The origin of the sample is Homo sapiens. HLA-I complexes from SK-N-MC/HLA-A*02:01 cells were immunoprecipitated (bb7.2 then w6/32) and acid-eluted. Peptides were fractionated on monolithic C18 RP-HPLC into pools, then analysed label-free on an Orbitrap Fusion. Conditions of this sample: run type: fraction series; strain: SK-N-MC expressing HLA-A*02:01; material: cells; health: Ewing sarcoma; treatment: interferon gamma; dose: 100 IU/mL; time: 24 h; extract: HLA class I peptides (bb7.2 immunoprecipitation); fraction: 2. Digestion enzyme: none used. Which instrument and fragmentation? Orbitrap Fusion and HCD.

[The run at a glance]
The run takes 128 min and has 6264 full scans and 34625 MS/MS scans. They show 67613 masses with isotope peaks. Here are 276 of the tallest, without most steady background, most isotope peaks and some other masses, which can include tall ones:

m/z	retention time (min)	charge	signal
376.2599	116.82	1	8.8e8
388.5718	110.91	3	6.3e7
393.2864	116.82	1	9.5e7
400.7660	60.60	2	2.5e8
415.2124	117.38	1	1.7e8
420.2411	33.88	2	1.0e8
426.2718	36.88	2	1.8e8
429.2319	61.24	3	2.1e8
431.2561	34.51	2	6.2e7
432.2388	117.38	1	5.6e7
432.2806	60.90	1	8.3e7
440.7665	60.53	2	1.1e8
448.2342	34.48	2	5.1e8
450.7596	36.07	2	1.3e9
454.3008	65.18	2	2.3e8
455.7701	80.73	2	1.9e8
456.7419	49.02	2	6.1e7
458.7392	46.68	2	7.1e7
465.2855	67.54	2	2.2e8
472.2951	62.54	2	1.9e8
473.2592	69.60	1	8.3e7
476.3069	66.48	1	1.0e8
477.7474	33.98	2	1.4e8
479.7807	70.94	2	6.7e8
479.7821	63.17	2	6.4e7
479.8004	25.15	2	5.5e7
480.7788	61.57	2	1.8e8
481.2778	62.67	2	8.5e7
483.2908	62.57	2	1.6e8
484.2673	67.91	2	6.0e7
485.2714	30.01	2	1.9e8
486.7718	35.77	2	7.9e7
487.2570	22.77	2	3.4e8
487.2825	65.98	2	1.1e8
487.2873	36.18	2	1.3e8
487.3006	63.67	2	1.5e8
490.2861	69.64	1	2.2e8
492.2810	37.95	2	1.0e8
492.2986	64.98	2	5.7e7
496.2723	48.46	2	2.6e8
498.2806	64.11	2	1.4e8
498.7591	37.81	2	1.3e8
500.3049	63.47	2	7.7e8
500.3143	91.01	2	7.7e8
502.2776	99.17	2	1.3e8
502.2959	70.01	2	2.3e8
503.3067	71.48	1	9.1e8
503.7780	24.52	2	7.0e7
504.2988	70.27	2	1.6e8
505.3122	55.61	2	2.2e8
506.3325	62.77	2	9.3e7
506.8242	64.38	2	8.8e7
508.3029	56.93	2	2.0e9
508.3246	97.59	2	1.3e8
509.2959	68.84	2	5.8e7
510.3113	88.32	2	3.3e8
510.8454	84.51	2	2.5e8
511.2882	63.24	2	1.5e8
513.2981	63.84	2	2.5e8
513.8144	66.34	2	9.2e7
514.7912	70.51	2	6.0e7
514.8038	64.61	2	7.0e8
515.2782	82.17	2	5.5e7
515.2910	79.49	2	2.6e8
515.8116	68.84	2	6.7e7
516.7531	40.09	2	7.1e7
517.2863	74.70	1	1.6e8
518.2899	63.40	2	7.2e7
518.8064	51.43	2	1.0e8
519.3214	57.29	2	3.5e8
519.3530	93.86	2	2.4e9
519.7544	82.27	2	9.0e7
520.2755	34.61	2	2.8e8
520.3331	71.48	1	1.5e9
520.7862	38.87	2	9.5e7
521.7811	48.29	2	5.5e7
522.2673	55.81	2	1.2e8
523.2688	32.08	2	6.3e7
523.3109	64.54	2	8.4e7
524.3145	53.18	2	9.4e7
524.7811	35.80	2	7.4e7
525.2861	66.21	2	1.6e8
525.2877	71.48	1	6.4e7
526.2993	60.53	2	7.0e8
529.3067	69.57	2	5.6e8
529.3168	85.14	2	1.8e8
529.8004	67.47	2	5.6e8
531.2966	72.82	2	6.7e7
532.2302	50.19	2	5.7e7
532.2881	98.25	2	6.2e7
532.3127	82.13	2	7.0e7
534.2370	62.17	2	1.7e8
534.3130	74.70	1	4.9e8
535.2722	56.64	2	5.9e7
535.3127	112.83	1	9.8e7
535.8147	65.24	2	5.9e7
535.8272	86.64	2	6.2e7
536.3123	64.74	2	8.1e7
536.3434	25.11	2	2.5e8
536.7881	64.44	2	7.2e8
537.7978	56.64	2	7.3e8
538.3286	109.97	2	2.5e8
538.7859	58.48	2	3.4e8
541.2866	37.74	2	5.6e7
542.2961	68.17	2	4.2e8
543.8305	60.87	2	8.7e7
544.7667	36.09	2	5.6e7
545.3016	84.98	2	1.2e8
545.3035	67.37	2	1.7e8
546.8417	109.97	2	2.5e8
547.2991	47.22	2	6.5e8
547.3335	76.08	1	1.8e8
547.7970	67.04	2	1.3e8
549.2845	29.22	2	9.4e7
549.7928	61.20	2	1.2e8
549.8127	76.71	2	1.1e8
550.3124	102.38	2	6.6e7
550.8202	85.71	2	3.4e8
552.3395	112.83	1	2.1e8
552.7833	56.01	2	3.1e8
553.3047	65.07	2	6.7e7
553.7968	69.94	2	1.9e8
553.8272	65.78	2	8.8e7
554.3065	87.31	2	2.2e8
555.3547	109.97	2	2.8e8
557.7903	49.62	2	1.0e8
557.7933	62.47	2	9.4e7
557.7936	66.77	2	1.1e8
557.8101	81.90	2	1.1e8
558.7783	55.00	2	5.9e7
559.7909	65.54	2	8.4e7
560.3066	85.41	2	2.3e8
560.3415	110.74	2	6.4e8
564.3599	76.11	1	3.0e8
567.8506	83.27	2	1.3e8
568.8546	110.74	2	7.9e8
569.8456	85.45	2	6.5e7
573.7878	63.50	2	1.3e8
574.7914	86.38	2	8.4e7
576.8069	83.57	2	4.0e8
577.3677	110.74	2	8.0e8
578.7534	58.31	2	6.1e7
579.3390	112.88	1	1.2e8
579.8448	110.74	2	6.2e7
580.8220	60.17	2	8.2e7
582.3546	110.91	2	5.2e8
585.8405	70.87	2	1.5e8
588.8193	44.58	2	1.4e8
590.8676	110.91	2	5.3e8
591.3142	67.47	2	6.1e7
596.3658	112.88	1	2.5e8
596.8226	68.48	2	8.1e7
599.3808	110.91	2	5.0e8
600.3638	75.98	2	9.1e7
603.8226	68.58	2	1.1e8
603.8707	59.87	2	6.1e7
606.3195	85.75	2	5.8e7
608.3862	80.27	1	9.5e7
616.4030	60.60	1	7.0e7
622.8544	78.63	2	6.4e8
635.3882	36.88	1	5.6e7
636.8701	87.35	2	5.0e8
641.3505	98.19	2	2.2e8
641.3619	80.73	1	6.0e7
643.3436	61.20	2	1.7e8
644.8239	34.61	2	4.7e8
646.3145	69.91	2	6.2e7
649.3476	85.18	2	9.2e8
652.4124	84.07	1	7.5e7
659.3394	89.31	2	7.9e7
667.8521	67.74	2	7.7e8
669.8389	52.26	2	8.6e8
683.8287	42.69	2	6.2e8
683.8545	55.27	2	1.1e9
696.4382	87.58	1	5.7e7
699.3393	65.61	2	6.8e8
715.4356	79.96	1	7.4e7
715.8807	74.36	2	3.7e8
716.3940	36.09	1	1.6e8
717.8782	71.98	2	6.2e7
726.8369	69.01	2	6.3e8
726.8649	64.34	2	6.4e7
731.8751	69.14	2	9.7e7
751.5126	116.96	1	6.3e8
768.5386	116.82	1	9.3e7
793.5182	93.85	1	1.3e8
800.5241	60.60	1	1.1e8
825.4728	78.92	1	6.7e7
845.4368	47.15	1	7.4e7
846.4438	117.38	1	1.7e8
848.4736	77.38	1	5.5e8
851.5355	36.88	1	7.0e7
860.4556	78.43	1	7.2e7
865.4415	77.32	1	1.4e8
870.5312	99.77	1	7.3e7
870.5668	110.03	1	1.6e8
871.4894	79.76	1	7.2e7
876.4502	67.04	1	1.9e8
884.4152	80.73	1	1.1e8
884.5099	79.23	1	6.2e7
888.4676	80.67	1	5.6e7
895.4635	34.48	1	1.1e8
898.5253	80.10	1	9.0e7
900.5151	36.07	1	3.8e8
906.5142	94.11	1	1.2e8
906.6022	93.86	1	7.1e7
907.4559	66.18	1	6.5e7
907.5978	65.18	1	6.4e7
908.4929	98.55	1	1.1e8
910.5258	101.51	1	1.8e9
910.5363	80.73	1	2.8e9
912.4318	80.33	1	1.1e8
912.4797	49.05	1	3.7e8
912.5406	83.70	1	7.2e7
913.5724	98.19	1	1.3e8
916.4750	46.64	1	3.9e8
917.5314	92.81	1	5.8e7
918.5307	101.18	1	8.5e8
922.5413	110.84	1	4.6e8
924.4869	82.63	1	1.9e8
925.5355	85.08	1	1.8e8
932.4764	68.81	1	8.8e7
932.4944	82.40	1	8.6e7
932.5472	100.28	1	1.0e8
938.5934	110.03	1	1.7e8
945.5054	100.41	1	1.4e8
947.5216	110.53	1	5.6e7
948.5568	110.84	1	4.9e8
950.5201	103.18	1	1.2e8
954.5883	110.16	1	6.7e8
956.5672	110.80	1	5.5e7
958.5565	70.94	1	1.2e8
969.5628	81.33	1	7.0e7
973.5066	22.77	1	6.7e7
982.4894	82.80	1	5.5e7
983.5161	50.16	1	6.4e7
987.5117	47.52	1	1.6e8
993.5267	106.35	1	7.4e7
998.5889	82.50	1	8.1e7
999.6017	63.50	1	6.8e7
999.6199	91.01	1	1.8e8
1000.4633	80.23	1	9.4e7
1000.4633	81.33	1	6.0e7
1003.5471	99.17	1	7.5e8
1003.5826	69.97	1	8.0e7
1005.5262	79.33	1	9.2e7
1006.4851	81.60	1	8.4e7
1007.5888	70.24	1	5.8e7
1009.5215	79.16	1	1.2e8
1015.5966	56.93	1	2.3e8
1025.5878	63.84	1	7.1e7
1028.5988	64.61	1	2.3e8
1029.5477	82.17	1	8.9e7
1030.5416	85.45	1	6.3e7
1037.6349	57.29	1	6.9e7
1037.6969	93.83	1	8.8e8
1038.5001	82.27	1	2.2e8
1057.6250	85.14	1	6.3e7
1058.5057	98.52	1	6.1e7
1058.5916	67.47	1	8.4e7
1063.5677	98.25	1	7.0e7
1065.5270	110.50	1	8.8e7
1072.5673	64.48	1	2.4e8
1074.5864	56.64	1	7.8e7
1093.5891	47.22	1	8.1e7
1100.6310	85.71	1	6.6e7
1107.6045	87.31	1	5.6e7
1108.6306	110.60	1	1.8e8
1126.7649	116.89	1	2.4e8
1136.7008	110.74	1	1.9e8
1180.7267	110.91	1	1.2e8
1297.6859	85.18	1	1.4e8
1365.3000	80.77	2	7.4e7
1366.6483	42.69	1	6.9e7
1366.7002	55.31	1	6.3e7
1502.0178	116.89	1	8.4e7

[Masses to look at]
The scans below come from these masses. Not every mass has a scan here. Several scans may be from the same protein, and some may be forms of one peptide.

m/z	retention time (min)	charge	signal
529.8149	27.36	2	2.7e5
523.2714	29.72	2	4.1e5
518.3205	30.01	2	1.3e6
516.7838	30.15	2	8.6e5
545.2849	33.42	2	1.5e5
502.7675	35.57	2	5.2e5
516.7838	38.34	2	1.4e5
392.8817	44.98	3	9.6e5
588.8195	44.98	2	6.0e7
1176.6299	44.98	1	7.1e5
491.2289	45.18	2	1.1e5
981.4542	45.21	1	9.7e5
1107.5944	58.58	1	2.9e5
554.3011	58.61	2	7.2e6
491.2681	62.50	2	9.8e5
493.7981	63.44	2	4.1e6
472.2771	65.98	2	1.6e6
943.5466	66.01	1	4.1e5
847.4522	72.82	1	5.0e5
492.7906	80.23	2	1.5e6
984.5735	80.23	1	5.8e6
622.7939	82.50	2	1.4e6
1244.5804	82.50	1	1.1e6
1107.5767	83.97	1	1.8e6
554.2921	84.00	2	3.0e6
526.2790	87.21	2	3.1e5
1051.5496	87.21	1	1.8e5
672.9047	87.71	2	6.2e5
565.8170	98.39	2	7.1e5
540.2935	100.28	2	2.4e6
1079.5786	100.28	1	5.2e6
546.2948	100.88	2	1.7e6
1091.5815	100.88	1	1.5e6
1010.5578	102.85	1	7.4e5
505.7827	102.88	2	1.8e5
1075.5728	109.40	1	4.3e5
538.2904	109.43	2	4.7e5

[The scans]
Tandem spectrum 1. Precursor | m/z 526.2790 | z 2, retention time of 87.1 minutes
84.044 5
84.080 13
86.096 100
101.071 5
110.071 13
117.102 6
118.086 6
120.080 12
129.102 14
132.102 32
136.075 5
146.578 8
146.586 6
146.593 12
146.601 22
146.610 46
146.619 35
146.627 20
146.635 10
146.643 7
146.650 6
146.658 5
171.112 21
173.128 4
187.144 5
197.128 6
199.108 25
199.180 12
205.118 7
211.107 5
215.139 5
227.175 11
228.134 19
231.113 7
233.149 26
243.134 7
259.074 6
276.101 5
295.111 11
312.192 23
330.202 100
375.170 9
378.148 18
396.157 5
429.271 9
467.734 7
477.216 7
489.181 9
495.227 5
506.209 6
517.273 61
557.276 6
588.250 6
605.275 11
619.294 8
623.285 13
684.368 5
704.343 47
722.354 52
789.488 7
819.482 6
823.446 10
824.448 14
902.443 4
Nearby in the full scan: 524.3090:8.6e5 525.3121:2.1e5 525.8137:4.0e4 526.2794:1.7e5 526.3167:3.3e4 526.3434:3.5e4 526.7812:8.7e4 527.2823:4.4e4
Candidate sequences:
- VQM(+15.99)FTVPTL (prob. 0.99)
Assigned peaks: y1 (132.102) | y2 (233.149) | y3 (330.202) | y4 (429.271) | b2 (228.134) | b3 (375.170) | b5 (623.285) | b6 (722.354) | y2-H2O (215.139) | y3-H2O (312.192) | b2-NH3 (211.107) | b5-H2O (605.275) | b6-H2O (704.343) | b8-H2O (902.443) | parent-H2O++ (517.273) | int. PT-CO (171.112) | int. VP (197.128) | int. PT (199.108) | int. QM(+15.99) (276.101) | int. M(+15.99)F (295.111) | int. M(+15.99)FT-H2O (378.148) | int. M(+15.99)FT (396.157) | int. M(+15.99)FTV (495.227) | imm. Q-NH3 (84.044) | imm. L/I (86.096) | imm. Q (101.071) | imm. F (120.080)

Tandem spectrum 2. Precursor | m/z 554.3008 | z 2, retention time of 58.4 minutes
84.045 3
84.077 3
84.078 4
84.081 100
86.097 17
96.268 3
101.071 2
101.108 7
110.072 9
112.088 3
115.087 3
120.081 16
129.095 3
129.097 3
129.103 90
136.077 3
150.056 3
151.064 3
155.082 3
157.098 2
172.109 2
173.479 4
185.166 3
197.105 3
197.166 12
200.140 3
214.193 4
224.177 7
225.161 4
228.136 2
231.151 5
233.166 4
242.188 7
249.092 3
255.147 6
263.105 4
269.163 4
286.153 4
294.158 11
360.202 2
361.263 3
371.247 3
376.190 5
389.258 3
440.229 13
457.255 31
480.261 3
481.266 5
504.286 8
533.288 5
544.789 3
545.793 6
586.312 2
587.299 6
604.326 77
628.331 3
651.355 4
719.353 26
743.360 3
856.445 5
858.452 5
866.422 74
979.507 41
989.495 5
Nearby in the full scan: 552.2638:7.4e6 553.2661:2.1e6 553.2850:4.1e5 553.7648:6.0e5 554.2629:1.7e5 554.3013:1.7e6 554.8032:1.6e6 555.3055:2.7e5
Candidate sequences:
- KLFDFPGRGA (prob. 0.99)
Assigned peaks: y4 (360.202) | y5 (457.255) | y6 (604.326) | y7 (719.353) | y8 (866.422) | y9 (979.507) | b2 (242.188) | b3 (389.258) | b4 (504.286) | b5 (651.355) | b8++ (481.266) | y3-NH3 (286.153) | y5-NH3 (440.229) | y6-NH3 (587.299) | b2-H2O (224.177) | b2-NH3 (225.161) | b3-H2O (371.247) | a1 (101.108) | a2 (214.193) | a3 (361.263) | parent-NH3++ (545.793) | int. PG (155.082) | int. FD (263.105) | int. LFD (376.190) | imm. K-NH3 (84.081) | imm. L/I (86.097) | imm. R-NH3 (112.088) | imm. F (120.081)

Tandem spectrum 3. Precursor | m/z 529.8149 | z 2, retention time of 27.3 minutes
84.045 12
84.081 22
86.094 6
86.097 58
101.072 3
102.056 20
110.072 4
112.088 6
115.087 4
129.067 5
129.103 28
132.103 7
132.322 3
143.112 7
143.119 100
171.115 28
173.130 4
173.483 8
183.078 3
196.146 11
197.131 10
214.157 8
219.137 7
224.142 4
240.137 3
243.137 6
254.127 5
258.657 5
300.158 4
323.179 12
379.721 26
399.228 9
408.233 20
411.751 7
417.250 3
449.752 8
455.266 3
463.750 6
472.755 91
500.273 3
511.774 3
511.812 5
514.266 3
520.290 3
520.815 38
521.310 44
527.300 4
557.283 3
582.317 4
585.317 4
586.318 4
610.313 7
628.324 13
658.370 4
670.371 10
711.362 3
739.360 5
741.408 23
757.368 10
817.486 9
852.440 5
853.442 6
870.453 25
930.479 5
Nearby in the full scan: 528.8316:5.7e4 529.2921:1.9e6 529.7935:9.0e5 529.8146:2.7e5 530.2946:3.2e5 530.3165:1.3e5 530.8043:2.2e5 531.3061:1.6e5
Candidate sequences: unassigned

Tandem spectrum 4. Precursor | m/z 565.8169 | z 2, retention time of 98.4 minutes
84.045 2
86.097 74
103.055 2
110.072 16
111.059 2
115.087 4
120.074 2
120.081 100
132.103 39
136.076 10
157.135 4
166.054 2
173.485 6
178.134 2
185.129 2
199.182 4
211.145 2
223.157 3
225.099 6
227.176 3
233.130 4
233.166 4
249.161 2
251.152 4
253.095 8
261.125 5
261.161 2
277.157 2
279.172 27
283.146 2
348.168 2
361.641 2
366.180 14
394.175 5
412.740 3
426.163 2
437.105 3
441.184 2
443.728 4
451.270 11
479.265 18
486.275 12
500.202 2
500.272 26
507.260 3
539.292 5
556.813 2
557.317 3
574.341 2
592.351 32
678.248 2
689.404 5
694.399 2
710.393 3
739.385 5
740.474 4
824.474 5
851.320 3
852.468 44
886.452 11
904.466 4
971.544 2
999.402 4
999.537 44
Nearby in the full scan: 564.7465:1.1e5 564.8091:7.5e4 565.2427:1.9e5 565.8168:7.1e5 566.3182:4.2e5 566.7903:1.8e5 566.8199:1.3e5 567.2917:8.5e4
Candidate sequences:
- LLDHLPYFI (prob. 0.99)
Assigned peaks: y1 (132.103) | y2 (279.172) | y4 (539.292) | y7 (904.466) | b2 (227.176) | b4 (479.265) | b5 (592.351) | b6 (689.404) | b7 (852.468) | b8 (999.537) | b8++ (500.272) | y2-H2O (261.161) | y7-H2O (886.452) | y7-H2O++ (443.728) | b5-H2O (574.341) | a2 (199.182) | a4 (451.270) | a7 (824.474) | a8 (971.544) | parent-H2O++ (556.813) | int. LP (211.145) | int. HL-CO (223.157) | int. DH-CO (225.099) | int. PY-CO (233.130) | int. HL (251.152) | int. DH (253.095) | int. PY (261.125) | int. LDH (366.180) | imm. L/I (86.097) | imm. H (110.072) | imm. F (120.081) | imm. Y (136.076) | parent-H2O++ isotope (557.317)

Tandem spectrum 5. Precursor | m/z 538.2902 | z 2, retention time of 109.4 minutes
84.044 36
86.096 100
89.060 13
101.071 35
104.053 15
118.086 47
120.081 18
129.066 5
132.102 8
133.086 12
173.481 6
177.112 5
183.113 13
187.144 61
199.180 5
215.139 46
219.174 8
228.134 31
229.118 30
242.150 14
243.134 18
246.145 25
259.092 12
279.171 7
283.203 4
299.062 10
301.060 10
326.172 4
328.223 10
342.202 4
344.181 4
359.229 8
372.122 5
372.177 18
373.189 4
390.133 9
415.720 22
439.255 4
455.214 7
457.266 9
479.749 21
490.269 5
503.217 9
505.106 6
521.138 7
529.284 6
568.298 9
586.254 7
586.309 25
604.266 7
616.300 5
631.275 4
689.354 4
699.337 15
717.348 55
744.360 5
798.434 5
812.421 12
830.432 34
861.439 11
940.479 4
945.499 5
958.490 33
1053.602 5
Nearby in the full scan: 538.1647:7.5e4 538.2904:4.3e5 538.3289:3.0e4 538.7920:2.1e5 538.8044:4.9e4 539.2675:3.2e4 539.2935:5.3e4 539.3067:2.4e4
Candidate sequences:
- TLIEEMLQV (prob. 0.99)
Assigned peaks: y1 (118.086) | y2 (246.145) | y3 (359.229) | y4 (490.269) | y7 (861.439) | b2 (215.139) | b3 (328.223) | b4 (457.266) | b5 (586.309) | b6 (717.348) | b7 (830.432) | b8 (958.490) | y2-H2O (228.134) | y2-NH3 (229.118) | y3-NH3 (342.202) | b4-H2O (439.255) | b5-H2O (568.298) | b6-H2O (699.337) | b7-H2O (812.421) | b8-H2O (940.479) | a2 (187.144) | a6 (689.354) | parent-H2O++ (529.284) | int. LQ (242.150) | int. IE (243.134) | int. EE (259.092) | int. EEM-H2O (372.122) | int. IEE (372.177) | int. MLQ (373.189) | int. EEM (390.133) | int. IEEM (503.217) | imm. E-H2O (84.044) | imm. L/I (86.096) | imm. Q (101.071) | imm. M (104.053)

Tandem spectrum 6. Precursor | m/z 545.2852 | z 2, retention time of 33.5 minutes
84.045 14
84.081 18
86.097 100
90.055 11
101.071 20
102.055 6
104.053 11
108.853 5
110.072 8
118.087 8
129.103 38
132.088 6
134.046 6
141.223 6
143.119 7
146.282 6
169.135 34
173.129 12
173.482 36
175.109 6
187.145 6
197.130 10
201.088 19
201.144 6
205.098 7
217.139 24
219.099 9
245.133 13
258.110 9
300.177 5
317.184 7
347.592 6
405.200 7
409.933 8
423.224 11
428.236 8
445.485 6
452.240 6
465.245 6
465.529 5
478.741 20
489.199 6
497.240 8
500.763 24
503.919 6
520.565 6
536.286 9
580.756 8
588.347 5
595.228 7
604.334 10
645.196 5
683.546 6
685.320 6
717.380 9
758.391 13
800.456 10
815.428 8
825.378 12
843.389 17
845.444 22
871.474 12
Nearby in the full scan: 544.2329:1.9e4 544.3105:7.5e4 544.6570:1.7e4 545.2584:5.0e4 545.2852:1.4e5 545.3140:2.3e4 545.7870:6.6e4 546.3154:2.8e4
Candidate sequences:
- IMQEKQIEA (prob. 0.95)
Assigned peaks: y1 (90.055) | y2 (219.099) | y6 (717.380) | y7 (845.444) | y7++ (423.224) | b2 (245.133) | b6 (758.391) | b7 (871.474) | b8++ (500.763) | y2-H2O (201.088) | a2 (217.139) | parent-H2O++ (536.286) | imm. E-H2O (84.045) | imm. K-NH3 (84.081) | imm. L/I (86.097) | imm. Q (101.071) | imm. E (102.055) | imm. M (104.053)

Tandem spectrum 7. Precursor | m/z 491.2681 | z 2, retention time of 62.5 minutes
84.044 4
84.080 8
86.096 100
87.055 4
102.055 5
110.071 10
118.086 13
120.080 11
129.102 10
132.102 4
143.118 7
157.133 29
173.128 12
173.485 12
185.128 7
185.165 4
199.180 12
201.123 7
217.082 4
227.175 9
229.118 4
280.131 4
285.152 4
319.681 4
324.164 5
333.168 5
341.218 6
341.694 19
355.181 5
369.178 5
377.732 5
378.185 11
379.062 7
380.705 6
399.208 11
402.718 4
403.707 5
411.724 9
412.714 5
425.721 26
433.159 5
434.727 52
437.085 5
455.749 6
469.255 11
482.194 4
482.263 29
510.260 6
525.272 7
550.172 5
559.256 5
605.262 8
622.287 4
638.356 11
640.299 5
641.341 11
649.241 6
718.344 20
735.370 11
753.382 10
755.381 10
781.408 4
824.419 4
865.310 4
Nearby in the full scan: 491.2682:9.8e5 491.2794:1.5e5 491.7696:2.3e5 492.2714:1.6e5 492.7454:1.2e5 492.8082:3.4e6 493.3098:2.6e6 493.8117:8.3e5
Candidate sequences: unknown

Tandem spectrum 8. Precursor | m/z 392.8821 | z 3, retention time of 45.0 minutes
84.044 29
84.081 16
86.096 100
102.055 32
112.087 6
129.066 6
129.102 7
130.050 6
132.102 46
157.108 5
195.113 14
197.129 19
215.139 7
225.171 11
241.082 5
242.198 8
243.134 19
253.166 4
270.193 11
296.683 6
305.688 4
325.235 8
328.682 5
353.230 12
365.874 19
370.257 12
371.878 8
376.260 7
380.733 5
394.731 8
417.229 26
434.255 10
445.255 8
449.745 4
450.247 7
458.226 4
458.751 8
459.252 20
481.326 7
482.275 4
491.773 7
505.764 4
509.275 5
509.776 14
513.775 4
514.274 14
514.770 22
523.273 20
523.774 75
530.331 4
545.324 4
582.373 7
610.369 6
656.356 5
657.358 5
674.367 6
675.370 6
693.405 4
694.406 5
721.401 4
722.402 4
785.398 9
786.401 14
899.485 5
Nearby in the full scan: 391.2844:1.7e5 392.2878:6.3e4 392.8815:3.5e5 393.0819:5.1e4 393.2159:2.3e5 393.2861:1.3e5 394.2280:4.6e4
Candidate sequences:
- RLM(+15.99)KELEEI (prob. 0.99)
Assigned peaks: y1 (132.102) | b2 (270.193) | b3 (417.229) | b4 (545.324) | b5 (674.367) | b7++ (458.751) | b8++ (523.273) | y2-H2O (243.134) | b2-NH3 (253.166) | b3-CH4SO (353.230) | b4-CH4SO (481.326) | b5-CH4SO (610.369) | b5-H2O (656.356) | b5-H2O++ (328.682) | b7-H2O++ (449.745) | a2 (242.198) | imm. E-H2O (84.044) | imm. K-NH3 (84.081) | imm. L/I (86.096) | imm. E (102.055) | imm. R-NH3 (112.087)

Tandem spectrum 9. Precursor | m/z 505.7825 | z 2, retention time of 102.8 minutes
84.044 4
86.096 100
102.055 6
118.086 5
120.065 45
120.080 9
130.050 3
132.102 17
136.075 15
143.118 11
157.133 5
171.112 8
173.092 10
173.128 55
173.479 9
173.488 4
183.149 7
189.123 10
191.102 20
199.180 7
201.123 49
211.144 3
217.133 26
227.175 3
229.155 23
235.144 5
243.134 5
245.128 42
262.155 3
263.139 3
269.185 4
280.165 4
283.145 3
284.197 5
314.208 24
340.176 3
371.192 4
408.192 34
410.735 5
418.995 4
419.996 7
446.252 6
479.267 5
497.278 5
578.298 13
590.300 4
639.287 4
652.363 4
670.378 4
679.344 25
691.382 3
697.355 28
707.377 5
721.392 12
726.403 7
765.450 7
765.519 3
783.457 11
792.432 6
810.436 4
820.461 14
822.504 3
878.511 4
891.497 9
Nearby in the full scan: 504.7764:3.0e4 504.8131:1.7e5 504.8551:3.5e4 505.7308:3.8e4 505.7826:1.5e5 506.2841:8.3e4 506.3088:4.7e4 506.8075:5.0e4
Candidate sequences:
- SLIPFYVAT (prob. 0.99)
Assigned peaks: y1 (120.065) | y2 (191.102) | y6 (697.355) | y7 (810.436) | b2 (201.123) | b3 (314.208) | b6 (721.392) | b7 (820.461) | b8 (891.497) | y1-H2O (102.055) | y2-H2O (173.092) | y6-H2O (679.344) | y7-H2O (792.432) | a2 (173.128) | int. VA-CO (143.118) | int. VA (171.112) | int. IP-CO (183.149) | int. LI-CO (199.180) | int. IP (211.144) | int. PF-CO (217.133) | int. LI (227.175) | int. YV-CO (235.144) | int. PF (245.128) | int. YV (263.139) | int. PFY (408.192) | int. PFYVA (578.298) | imm. L/I (86.096) | imm. F (120.080) | imm. Y (136.075)

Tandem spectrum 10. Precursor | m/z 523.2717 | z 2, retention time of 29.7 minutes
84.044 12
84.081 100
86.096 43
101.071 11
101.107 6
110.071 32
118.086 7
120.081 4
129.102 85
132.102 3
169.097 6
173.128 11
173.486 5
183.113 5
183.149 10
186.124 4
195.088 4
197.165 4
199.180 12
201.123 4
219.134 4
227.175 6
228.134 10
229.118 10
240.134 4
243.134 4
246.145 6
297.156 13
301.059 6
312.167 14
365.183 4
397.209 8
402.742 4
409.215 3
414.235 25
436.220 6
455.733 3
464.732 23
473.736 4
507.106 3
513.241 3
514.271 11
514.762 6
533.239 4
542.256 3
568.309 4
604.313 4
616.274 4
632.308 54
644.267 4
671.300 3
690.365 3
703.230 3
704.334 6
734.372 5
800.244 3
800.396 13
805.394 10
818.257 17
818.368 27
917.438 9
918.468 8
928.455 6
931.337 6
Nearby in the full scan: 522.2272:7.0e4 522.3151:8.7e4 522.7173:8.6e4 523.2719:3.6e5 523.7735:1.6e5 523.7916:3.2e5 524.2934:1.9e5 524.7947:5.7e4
Candidate sequences:
- KVFETEHGV (prob. 0.99)
Assigned peaks: y1 (118.086) | y3 (312.167) | y5 (542.256) | y6 (671.300) | y7 (818.368) | y8 (917.438) | b6 (734.372) | b7++ (436.220) | b8 (928.455) | b8++ (464.732) | a1 (101.107) | parent-NH3++ (514.762) | imm. E-H2O (84.044) | imm. K-NH3 (84.081) | imm. H (110.071) | imm. F (120.081)
Likely co-fragmented peptide: KM(+15.99)EQVPAQV [z=2] - y2 (246.145) | y4 (414.235) | b4 (533.239) | b5 (632.308) | b7 (800.396)

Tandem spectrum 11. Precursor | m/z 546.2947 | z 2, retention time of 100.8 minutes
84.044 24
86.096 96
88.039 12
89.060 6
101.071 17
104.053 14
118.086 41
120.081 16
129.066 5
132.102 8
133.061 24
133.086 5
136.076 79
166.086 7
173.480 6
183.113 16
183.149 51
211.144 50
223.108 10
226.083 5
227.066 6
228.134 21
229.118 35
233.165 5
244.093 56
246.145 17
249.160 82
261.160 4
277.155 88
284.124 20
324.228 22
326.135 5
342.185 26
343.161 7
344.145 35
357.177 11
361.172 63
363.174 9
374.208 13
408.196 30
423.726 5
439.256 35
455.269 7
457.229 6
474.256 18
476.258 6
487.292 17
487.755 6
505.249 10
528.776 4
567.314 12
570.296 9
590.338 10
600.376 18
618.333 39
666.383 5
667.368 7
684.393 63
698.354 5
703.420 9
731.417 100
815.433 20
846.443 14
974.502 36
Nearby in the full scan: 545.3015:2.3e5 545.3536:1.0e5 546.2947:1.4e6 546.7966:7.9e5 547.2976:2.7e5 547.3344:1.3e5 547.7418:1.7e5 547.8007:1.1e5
Candidate sequences:
- YLMPIIDQV (prob. 0.99)
Assigned peaks: y1 (118.086) | y2 (246.145) | y3 (361.172) | y4 (474.256) | y6 (684.393) | y7 (815.433) | b2 (277.155) | b3 (408.196) | b4 (505.249) | b5 (618.333) | b6 (731.417) | b7 (846.443) | b8 (974.502) | y2-H2O (228.134) | y2-NH3 (229.118) | y3-H2O (343.161) | y3-NH3 (344.145) | y4-NH3 (457.229) | y6-H2O (666.383) | y6-NH3 (667.368) | a2 (249.160) | a5 (590.338) | a6 (703.420) | int. PI-CO (183.149) | int. PI (211.144) | int. DQ (244.093) | int. PII (324.228) | int. LMP (342.185) | int. IDQ (357.177) | int. PIID (439.256) | int. LMPI (455.269) | int. PIIDQ (567.314) | imm. Q-NH3 (84.044) | imm. L/I (86.096) | imm. D (88.039) | imm. Q (101.071) | imm. M (104.053) | imm. Y (136.076)

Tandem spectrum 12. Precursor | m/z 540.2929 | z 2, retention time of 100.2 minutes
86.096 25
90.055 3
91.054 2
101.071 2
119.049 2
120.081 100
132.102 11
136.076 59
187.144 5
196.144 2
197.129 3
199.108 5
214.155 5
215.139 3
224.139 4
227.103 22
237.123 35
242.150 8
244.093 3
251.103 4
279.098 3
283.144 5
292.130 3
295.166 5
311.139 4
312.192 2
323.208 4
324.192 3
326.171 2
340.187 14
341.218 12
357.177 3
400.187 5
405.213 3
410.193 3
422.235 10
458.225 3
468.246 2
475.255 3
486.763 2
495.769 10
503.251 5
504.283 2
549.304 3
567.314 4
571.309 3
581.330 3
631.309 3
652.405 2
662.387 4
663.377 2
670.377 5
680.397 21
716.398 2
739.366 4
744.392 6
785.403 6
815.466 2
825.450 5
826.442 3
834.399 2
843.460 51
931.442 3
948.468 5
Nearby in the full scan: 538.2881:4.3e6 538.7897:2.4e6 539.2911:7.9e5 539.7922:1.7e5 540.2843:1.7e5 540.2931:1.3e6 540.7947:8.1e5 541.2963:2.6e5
Candidate sequences:
- QLVPEIYFA (prob. 0.99)
Assigned peaks: y1 (90.055) | y2 (237.123) | y3 (400.187) | y6 (739.366) | b2 (242.150) | b3 (341.218) | b5 (567.314) | b6 (680.397) | b7 (843.460) | b2-H2O (224.139) | b3-H2O (323.208) | b3-NH3 (324.192) | b5-H2O (549.304) | b6-H2O (662.387) | b6-NH3 (663.377) | b7-H2O (825.450) | b7-NH3 (826.442) | a1 (101.071) | a2 (214.155) | a6 (652.405) | a7 (815.466) | int. VP (197.129) | int. PE-CO (199.108) | int. PE (227.103) | int. YF-CO (283.144) | int. YF (311.139) | int. VPE (326.171) | int. PEI (340.187) | int. PEIY (503.251) | imm. L/I (86.096) | imm. F (120.081) | imm. Y (136.076)
Likely co-fragmented peptide: TLNELVDYI [z=2] - y1 (132.102) | b2 (215.139) | y2 (295.166) | y3 (410.193) | b4 (458.225) | b5 (571.309) | b6 (670.377) | b7 (785.403) | b8 (948.468)

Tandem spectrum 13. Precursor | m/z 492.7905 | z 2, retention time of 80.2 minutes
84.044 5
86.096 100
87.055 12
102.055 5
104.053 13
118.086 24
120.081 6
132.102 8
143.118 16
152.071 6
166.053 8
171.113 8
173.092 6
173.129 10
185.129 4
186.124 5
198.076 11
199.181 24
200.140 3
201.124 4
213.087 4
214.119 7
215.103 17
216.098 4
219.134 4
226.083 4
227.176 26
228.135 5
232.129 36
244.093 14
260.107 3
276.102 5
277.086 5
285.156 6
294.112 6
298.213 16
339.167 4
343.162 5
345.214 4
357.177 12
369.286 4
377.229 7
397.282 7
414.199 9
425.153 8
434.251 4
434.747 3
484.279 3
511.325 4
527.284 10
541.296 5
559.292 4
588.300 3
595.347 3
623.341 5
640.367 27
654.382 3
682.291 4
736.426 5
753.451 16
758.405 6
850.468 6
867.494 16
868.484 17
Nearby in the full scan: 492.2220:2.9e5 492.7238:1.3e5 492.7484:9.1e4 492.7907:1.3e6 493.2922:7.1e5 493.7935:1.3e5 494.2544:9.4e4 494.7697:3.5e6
Candidate sequences:
- ILAVNEINV (prob. 0.99)
Assigned peaks: y1 (118.086) | y2 (232.129) | y3 (345.214) | y5 (588.300) | y7 (758.405) | b2 (227.176) | b3 (298.213) | b4 (397.282) | b5 (511.325) | b6 (640.367) | b7 (753.451) | b8 (867.494) | y2-H2O (214.119) | y2-NH3 (215.103) | b6-NH3 (623.341) | b7-NH3 (736.426) | b8-NH3 (850.468) | a2 (199.181) | a4 (369.286) | parent-NH3++ (484.279) | int. AV-CO (143.118) | int. AV (171.113) | int. LA (185.129) | int. IN-CO (200.140) | int. NE-CO (216.098) | int. NE-H2O (226.083) | int. IN (228.135) | int. NE (244.093) | int. AVN (285.156) | int. NEI-H2O (339.167) | int. VNE (343.162) | int. NEI (357.177) | int. AVNE (414.199) | imm. E-H2O (84.044) | imm. L/I (86.096) | imm. N (87.055) | imm. E (102.055)

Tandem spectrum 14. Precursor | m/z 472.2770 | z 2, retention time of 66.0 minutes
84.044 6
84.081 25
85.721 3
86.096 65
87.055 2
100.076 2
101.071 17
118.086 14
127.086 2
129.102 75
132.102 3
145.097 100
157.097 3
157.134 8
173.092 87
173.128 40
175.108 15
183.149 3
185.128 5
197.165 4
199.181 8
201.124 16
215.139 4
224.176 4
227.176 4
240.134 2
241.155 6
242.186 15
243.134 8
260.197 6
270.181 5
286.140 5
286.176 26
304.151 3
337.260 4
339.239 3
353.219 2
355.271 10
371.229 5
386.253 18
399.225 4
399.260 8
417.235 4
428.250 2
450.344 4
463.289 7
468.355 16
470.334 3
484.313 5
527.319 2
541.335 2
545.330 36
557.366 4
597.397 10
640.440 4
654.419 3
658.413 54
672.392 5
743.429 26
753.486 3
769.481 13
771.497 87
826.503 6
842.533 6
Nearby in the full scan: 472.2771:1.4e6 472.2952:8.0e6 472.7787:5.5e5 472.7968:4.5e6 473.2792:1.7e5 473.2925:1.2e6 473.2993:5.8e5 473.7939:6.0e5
Candidate sequences:
- SLADSPLKL (prob. 0.99)
Assigned peaks: y1 (132.102) | y2 (260.197) | y4 (470.334) | y5 (557.366) | y6 (672.392) | y7 (743.429) | b2 (201.124) | y2-H2O (242.186) | y3-H2O (355.271) | y5-H2O++ (270.181) | a2 (173.128) | imm. K-NH3 (84.081) | imm. L/I (86.096)
Likely co-fragmented peptide: TALLKIEGV [z=2] - y1 (118.086) | b2 (173.092) | y2 (175.108) | b3 (286.176) | y3 (304.151) | b4 (399.260) | y4 (417.235) | y5 (545.330) | b6 (640.440) | y6 (658.413) | b7 (769.481) | y7 (771.497) | b8 (826.503) | y8 (842.533)

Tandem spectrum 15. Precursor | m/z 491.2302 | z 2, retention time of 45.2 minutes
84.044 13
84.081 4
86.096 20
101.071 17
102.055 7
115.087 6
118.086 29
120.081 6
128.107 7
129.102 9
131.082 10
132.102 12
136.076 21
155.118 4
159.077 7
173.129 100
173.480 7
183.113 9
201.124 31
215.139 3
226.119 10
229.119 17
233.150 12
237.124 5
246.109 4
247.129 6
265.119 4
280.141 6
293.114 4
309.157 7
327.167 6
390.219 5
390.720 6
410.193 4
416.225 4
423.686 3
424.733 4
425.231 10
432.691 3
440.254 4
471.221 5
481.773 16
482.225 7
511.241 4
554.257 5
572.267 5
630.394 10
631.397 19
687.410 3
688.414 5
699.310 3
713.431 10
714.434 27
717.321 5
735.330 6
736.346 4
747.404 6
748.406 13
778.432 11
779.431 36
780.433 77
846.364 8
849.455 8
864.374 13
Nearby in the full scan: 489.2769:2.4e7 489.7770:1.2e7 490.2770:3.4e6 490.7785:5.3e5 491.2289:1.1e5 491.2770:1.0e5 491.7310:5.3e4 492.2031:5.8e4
Candidate sequences:
- SASPQTYEV (prob. 0.99)
Assigned peaks: y1 (118.086) | y2 (247.129) | y3 (410.193) | y4 (511.241) | y6 (736.346) | b2 (159.077) | b3 (246.109) | b5 (471.221) | b6 (572.267) | b7 (735.330) | b8 (864.374) | y2-H2O (229.119) | b6-H2O (554.257) | b7-H2O (717.321) | b8-H2O (846.364) | a2 (131.082) | parent-H2O++ (482.225) | int. PQT-H2O (309.157) | int. PQT (327.167) | imm. E-H2O (84.044) | imm. Q (101.071) | imm. E (102.055) | imm. Y (136.076)

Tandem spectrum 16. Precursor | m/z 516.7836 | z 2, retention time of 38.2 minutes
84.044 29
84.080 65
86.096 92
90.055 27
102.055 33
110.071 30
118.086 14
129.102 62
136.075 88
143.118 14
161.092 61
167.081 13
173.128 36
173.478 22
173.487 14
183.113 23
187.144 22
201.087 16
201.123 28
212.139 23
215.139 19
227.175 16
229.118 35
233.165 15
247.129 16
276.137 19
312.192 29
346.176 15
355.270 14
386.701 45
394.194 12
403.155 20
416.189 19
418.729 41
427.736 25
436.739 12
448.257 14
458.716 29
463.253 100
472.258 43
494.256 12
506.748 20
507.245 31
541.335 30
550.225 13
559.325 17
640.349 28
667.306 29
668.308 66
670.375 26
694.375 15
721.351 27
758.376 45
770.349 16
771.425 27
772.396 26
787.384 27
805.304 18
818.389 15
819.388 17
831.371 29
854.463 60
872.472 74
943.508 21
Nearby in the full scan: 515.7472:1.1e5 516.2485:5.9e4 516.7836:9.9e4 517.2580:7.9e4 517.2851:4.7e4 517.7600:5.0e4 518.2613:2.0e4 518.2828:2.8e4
Candidate sequences:
- KLIDAETTAA (prob. 0.99)
Assigned peaks: y1 (90.055) | y2 (161.092) | b3 (355.270) | b5 (541.335) | b6 (670.375) | b7 (771.425) | b8 (872.472) | b8++ (436.739) | b9 (943.508) | b9++ (472.258) | b8-H2O (854.463) | b8-H2O++ (427.736) | b9-H2O++ (463.253) | imm. E-H2O (84.044) | imm. K-NH3 (84.080) | imm. L/I (86.096) | imm. E (102.055)

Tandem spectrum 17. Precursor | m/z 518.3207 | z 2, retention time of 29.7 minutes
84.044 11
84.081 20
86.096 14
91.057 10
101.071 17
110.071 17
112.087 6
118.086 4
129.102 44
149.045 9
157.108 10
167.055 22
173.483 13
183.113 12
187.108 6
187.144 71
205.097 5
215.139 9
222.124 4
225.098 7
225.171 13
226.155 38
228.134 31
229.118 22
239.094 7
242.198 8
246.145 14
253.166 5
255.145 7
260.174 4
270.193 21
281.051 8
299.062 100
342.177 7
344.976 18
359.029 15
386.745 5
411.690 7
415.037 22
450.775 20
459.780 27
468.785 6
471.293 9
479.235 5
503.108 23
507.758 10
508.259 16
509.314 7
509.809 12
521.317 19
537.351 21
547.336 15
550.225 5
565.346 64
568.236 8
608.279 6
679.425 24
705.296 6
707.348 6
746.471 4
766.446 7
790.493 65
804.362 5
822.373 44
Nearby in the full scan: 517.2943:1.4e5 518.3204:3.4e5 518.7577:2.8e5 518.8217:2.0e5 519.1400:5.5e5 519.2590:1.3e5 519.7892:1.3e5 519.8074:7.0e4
Candidate sequences:
- RLPPTPKQV (prob. 0.99)
Assigned peaks: y1 (118.086) | y2 (246.145) | y4 (471.293) | y7 (766.446) | b2 (270.193) | b5 (565.346) | b7 (790.493) | b8++ (459.780) | y2-H2O (228.134) | y2-NH3 (229.118) | b2-NH3 (253.166) | b5-H2O (547.336) | b7-H2O++ (386.745) | b8-H2O++ (450.775) | a2 (242.198) | a5 (537.351) | parent-H2O++ (509.314) | parent-NH3++ (509.809) | imm. Q-NH3 (84.044) | imm. K-NH3 (84.081) | imm. L/I (86.096) | imm. Q (101.071) | imm. R-NH3 (112.087)
Likely co-fragmented peptide: TIDVEHSHV [z=2] - b2 (215.139) | y2 (255.145) | y3 (342.177) | y4 (479.235) | y5 (608.279) | y6 (707.348) | y7 (822.373)

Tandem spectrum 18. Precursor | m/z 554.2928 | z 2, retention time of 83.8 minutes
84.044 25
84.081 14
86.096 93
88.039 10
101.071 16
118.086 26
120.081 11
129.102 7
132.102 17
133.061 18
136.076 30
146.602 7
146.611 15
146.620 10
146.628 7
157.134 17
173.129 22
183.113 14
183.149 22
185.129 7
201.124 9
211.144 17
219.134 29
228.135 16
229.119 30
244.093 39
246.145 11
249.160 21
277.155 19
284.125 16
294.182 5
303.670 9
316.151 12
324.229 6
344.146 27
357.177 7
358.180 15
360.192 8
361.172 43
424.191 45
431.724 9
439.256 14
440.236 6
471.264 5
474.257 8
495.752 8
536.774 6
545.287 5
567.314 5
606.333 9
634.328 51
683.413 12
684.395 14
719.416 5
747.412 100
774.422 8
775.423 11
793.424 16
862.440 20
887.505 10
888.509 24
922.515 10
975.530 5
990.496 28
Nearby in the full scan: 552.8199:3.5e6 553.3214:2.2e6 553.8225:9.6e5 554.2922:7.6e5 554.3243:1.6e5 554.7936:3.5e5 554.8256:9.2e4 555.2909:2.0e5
Relative to scan 11, the neutral mass is about 16.00 Da heavier. Recurring here: scan 11's b2, y1, y2, y3, y4 and y6. Moved by the same mass: scan 11's b3 to 424.191, b5 to 634.328, b6 to 747.412, b7 to 862.440, b8 to 990.496.
Candidate sequences:
- YLM(+15.99)PIIDQV (prob. 0.99)
Assigned peaks: y1 (118.086) | y2 (246.145) | y3 (361.172) | y4 (474.257) | y6 (684.395) | b2 (277.155) | b3 (424.191) | b5 (634.328) | b6 (747.412) | b7 (862.440) | b8 (990.496) | y2-H2O (228.135) | y2-NH3 (229.119) | y3-NH3 (344.146) | b3-CH4SO (360.192) | b6-CH4SO (683.413) | a2 (249.160) | a5 (606.333) | a6 (719.416) | parent-H2O++ (545.287) | int. PI-CO (183.149) | int. PI (211.144) | int. DQ (244.093) | int. PII (324.229) | int. IDQ (357.177) | int. LM(+15.99)P (358.180) | int. PIID (439.256) | int. LM(+15.99)PI (471.264) | int. PIIDQ (567.314) | imm. Q-NH3 (84.044) | imm. L/I (86.096) | imm. D (88.039) | imm. Q (101.071) | imm. Y (136.076)

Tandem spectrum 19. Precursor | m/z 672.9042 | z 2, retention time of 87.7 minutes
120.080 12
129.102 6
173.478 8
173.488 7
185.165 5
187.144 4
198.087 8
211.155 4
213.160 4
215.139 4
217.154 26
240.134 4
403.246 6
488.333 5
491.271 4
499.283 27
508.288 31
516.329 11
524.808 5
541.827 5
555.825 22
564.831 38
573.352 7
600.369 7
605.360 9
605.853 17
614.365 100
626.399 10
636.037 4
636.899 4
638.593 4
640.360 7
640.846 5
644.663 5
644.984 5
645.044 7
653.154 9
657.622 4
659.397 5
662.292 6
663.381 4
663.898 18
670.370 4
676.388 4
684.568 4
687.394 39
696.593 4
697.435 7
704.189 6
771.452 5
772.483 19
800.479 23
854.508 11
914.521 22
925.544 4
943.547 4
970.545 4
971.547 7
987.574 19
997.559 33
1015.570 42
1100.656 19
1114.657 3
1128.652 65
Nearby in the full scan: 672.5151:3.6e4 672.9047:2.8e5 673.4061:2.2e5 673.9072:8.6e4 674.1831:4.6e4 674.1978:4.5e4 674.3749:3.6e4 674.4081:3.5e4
Candidate sequences:
- RVFIGNLNTLVV (prob. 0.99)
Assigned peaks: y2 (217.154) | b3 (403.246) | b4 (516.329) | b5 (573.352) | b6 (687.394) | b7 (800.479) | b8 (914.521) | b9 (1015.570) | b9++ (508.288) | b10 (1128.652) | b10++ (564.831) | b11++ (614.365) | y9-NH3 (925.544) | b6-NH3 (670.370) | b9-H2O (997.559) | b9-H2O++ (499.283) | b10-H2O++ (555.825) | b11-H2O++ (605.360) | b11-NH3++ (605.853) | a4 (488.333) | a6 (659.397) | a7 (772.483) | a9 (987.574) | a10 (1100.656) | parent-H2O++ (663.898) | int. LV-CO (185.165) | int. TL-CO (187.144) | int. LV (213.160) | int. TL (215.139) | imm. F (120.080)

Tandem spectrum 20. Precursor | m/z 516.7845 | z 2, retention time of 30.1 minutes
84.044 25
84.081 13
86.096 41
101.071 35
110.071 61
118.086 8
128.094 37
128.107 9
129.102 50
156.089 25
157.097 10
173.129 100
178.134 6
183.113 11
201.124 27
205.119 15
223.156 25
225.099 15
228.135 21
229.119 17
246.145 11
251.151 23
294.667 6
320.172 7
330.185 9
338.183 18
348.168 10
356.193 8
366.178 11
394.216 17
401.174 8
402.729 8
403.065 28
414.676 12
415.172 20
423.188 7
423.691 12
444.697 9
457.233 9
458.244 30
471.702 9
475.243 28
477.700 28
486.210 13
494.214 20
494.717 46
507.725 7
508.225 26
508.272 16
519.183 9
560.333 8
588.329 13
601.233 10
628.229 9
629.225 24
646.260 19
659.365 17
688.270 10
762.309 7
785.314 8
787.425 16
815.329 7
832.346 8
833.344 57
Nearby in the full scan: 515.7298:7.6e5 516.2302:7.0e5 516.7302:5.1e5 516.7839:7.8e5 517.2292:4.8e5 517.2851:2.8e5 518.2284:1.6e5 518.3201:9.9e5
Candidate sequences:
- HISHIAQQV (prob. 0.99)
Assigned peaks: y1 (118.086) | y2 (246.145) | b2 (251.151) | b3 (338.183) | b4 (475.243) | b5 (588.329) | b5++ (294.667) | b6 (659.365) | b6++ (330.185) | b7 (787.425) | b7++ (394.216) | b8++ (458.244) | y2-H2O (228.135) | y2-NH3 (229.119) | y3-H2O (356.193) | b3-H2O (320.172) | b4-H2O (457.233) | a2 (223.156) | a5 (560.333) | parent-NH3++ (508.272) | imm. Q-NH3 (84.044) | imm. L/I (86.096) | imm. Q (101.071) | imm. H (110.071)

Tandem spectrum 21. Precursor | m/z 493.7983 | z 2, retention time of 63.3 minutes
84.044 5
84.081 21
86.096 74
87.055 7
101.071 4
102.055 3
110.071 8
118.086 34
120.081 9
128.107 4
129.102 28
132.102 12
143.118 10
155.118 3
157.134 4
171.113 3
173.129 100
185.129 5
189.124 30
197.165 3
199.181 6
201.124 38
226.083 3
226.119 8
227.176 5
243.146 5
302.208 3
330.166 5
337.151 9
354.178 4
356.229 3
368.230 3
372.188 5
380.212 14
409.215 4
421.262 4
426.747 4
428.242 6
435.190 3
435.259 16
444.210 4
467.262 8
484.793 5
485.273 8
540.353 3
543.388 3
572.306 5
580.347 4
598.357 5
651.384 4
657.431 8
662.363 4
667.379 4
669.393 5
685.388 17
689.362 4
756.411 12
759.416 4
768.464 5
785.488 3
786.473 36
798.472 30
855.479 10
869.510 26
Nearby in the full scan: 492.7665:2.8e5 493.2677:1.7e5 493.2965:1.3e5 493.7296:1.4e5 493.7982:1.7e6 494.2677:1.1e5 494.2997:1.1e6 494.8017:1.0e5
Candidate sequences:
- SLENKILAV (prob. 0.99)
Assigned peaks: y1 (118.086) | y2 (189.124) | y3 (302.208) | y5 (543.388) | y6 (657.431) | y7 (786.473) | b2 (201.124) | b3 (330.166) | b4 (444.210) | b5 (572.306) | b6 (685.388) | b7 (798.472) | b8 (869.510) | b8++ (435.259) | y2-H2O (171.113) | y7-H2O (768.464) | b6-H2O (667.379) | b8-NH3++ (426.747) | a2 (173.129) | parent-H2O++ (484.793) | int. LA-CO (157.134) | int. LA (185.129) | int. IL-CO (199.181) | int. IL (227.176) | int. NK (243.146) | int. ENK-H2O (354.178) | int. NKI (356.229) | int. ENK (372.188) | int. LENK (485.273) | imm. E-H2O (84.044) | imm. K-NH3 (84.081) | imm. L/I (86.096) | imm. N (87.055) | imm. E (102.055)

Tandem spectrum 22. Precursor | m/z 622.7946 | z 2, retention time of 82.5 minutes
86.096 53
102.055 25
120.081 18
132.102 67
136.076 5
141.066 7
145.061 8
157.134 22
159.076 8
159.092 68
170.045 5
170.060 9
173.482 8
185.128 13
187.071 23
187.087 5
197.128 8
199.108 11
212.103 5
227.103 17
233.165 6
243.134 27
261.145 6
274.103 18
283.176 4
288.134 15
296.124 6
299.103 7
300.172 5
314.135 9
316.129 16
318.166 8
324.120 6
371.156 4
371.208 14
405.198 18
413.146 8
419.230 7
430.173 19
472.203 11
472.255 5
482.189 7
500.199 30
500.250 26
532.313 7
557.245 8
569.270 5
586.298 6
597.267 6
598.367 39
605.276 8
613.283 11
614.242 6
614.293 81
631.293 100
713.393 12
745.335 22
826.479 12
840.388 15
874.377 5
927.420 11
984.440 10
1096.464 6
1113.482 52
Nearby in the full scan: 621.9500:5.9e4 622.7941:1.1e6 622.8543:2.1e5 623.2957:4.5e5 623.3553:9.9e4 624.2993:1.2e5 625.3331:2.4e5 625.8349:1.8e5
Candidate sequences:
- ALWENPESGEL (prob. 0.99)
Assigned peaks: y1 (132.102) | y2 (261.145) | y3 (318.166) | y4 (405.198) | y6 (631.293) | y7 (745.335) | y8 (874.377) | b2 (185.128) | b3 (371.208) | b4 (500.250) | b5 (614.293) | b7 (840.388) | b8 (927.420) | b9 (984.440) | b10 (1113.482) | y2-H2O (243.134) | y6-H2O (613.283) | b5-NH3 (597.267) | b10-NH3 (1096.464) | a2 (157.134) | a4 (472.255) | a5 (586.298) | int. SG (145.061) | int. GE-CO (159.076) | int. GE (187.071) | int. PE-CO (199.108) | int. NP (212.103) | int. PE (227.103) | int. ESG (274.103) | int. WE-CO (288.134) | int. PES-H2O (296.124) | int. LW (300.172) | int. PES (314.135) | int. WE (316.129) | int. PESG (371.156) | int. WEN (430.173) | int. PESGE (500.199) | imm. L/I (86.096) | imm. E (102.055) | imm. W (159.092)

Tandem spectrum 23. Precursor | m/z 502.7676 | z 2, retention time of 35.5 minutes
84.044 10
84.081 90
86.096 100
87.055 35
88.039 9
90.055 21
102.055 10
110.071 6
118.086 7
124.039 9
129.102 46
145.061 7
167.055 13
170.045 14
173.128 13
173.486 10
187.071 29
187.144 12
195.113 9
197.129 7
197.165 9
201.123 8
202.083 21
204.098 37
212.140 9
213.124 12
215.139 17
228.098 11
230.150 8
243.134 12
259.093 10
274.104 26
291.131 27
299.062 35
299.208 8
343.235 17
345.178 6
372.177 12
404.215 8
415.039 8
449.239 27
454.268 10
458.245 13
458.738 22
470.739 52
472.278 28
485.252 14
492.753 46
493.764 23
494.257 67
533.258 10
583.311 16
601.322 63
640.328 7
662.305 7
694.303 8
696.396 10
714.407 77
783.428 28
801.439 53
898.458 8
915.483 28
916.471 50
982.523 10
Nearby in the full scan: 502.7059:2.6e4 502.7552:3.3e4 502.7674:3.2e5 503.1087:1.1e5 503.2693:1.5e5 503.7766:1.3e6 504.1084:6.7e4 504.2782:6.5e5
Candidate sequences:
- KTIEELSNA (prob. 0.99)
Assigned peaks: y1 (90.055) | y2 (204.098) | y3 (291.131) | y4 (404.215) | y5 (533.258) | y6 (662.305) | b2 (230.150) | b3 (343.235) | b4 (472.278) | b5 (601.322) | b6 (714.407) | b7 (801.439) | b8 (915.483) | b8++ (458.245) | y2-NH3 (187.071) | y3-NH3 (274.104) | b2-H2O (212.140) | b2-NH3 (213.124) | b4-H2O (454.268) | b5-H2O (583.311) | b6-H2O (696.396) | b7-H2O (783.428) | b8-NH3 (898.458) | b8-H2O++ (449.239) | parent-H2O++ (493.764) | parent-NH3++ (494.257) | int. LS-CO (173.128) | int. TI-CO (187.144) | int. TI-H2O (197.129) | int. LS (201.123) | int. SN (202.083) | int. TI (215.139) | int. IE (243.134) | int. EE (259.093) | int. IEE (372.177) | imm. E-H2O (84.044) | imm. K-NH3 (84.081) | imm. L/I (86.096) | imm. N (87.055) | imm. E (102.055)

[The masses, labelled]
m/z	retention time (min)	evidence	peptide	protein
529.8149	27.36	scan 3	no label	-
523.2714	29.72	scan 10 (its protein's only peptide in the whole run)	KVFETEHGV	ZRANB3 (rests on one peptide)
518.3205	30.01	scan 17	RLPPTPKQV	TICRR
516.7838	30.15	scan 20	HISHIAQQV	ATF1
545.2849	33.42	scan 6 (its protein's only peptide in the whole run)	IMQEKQIEA	CENPH (rests on one peptide)
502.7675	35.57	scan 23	KTIEELSNA	TRIP11
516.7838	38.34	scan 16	KLIDAETTAA	TKFC
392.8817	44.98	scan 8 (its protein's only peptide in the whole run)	RLM(+15.99)KELEEI	UBE2L3 (or a close relative) (rests on one peptide)
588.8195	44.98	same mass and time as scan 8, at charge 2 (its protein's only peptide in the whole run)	RLM(+15.99)KELEEI	UBE2L3 (or a close relative) (rests on one peptide)
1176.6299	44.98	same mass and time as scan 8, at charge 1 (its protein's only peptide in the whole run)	RLM(+15.99)KELEEI	UBE2L3 (or a close relative) (rests on one peptide)
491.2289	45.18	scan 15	SASPQTYEV	TICRR
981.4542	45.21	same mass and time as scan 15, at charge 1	SASPQTYEV	TICRR
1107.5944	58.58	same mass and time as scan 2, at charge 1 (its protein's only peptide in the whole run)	KLFDFPGRGA	RCC2 (rests on one peptide)
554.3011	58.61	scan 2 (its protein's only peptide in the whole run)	KLFDFPGRGA	RCC2 (rests on one peptide)
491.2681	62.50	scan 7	no label	-
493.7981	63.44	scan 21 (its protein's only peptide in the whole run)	SLENKILAV	RMC1 (rests on one peptide)
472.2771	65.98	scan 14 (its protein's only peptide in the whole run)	SLADSPLKL	CCDC71 (rests on one peptide)
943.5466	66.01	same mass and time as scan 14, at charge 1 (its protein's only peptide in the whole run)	SLADSPLKL	CCDC71 (rests on one peptide)
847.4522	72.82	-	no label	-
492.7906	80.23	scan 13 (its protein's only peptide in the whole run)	ILAVNEINV	RGS12 (rests on one peptide)
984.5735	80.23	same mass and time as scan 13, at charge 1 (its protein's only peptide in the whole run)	ILAVNEINV	RGS12 (rests on one peptide)
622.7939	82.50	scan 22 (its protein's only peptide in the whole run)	ALWENPESGEL	BAHD1 (rests on one peptide)
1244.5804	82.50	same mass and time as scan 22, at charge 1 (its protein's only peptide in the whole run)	ALWENPESGEL	BAHD1 (rests on one peptide)
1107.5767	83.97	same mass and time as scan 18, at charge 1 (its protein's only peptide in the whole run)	YLM(+15.99)PIIDQV	TBC1D20 (rests on one peptide)
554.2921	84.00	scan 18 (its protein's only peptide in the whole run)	YLM(+15.99)PIIDQV	TBC1D20 (rests on one peptide)
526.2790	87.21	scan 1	VQM(+15.99)FTVPTL	UBR1
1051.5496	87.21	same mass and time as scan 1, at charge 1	VQM(+15.99)FTVPTL	UBR1
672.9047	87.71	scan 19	RVFIGNLNTLVV	HNRNPC (or a close relative)
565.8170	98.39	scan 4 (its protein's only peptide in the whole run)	LLDHLPYFI	HACD1 (rests on one peptide)
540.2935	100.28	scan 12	QLVPEIYFA	UBR1
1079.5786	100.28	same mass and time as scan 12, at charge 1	QLVPEIYFA	UBR1
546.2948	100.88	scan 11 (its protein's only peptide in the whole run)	YLMPIIDQV	TBC1D20 (rests on one peptide)
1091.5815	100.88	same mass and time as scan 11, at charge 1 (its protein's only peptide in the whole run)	YLMPIIDQV	TBC1D20 (rests on one peptide)
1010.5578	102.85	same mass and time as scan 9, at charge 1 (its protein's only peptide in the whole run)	SLIPFYVAT	HSDL1 (rests on one peptide)
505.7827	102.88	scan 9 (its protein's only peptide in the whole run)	SLIPFYVAT	HSDL1 (rests on one peptide)
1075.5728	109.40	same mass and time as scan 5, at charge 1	TLIEEMLQV	UBR1
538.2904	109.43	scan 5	TLIEEMLQV	UBR1

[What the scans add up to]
- Scans 1, 5 and 12: 3 peptides of E3 ubiquitin-protein ligase UBR1 (UBR1, Q8IWV7). These scans cover residues 45-53, 419-427 and 738-746 of its 1749 residues.
- Scans 15 and 17: 2 peptides of Treslin (TICRR, Q7Z2Z1). These scans cover residues 180-188 and 1553-1561 of its 1910 residues.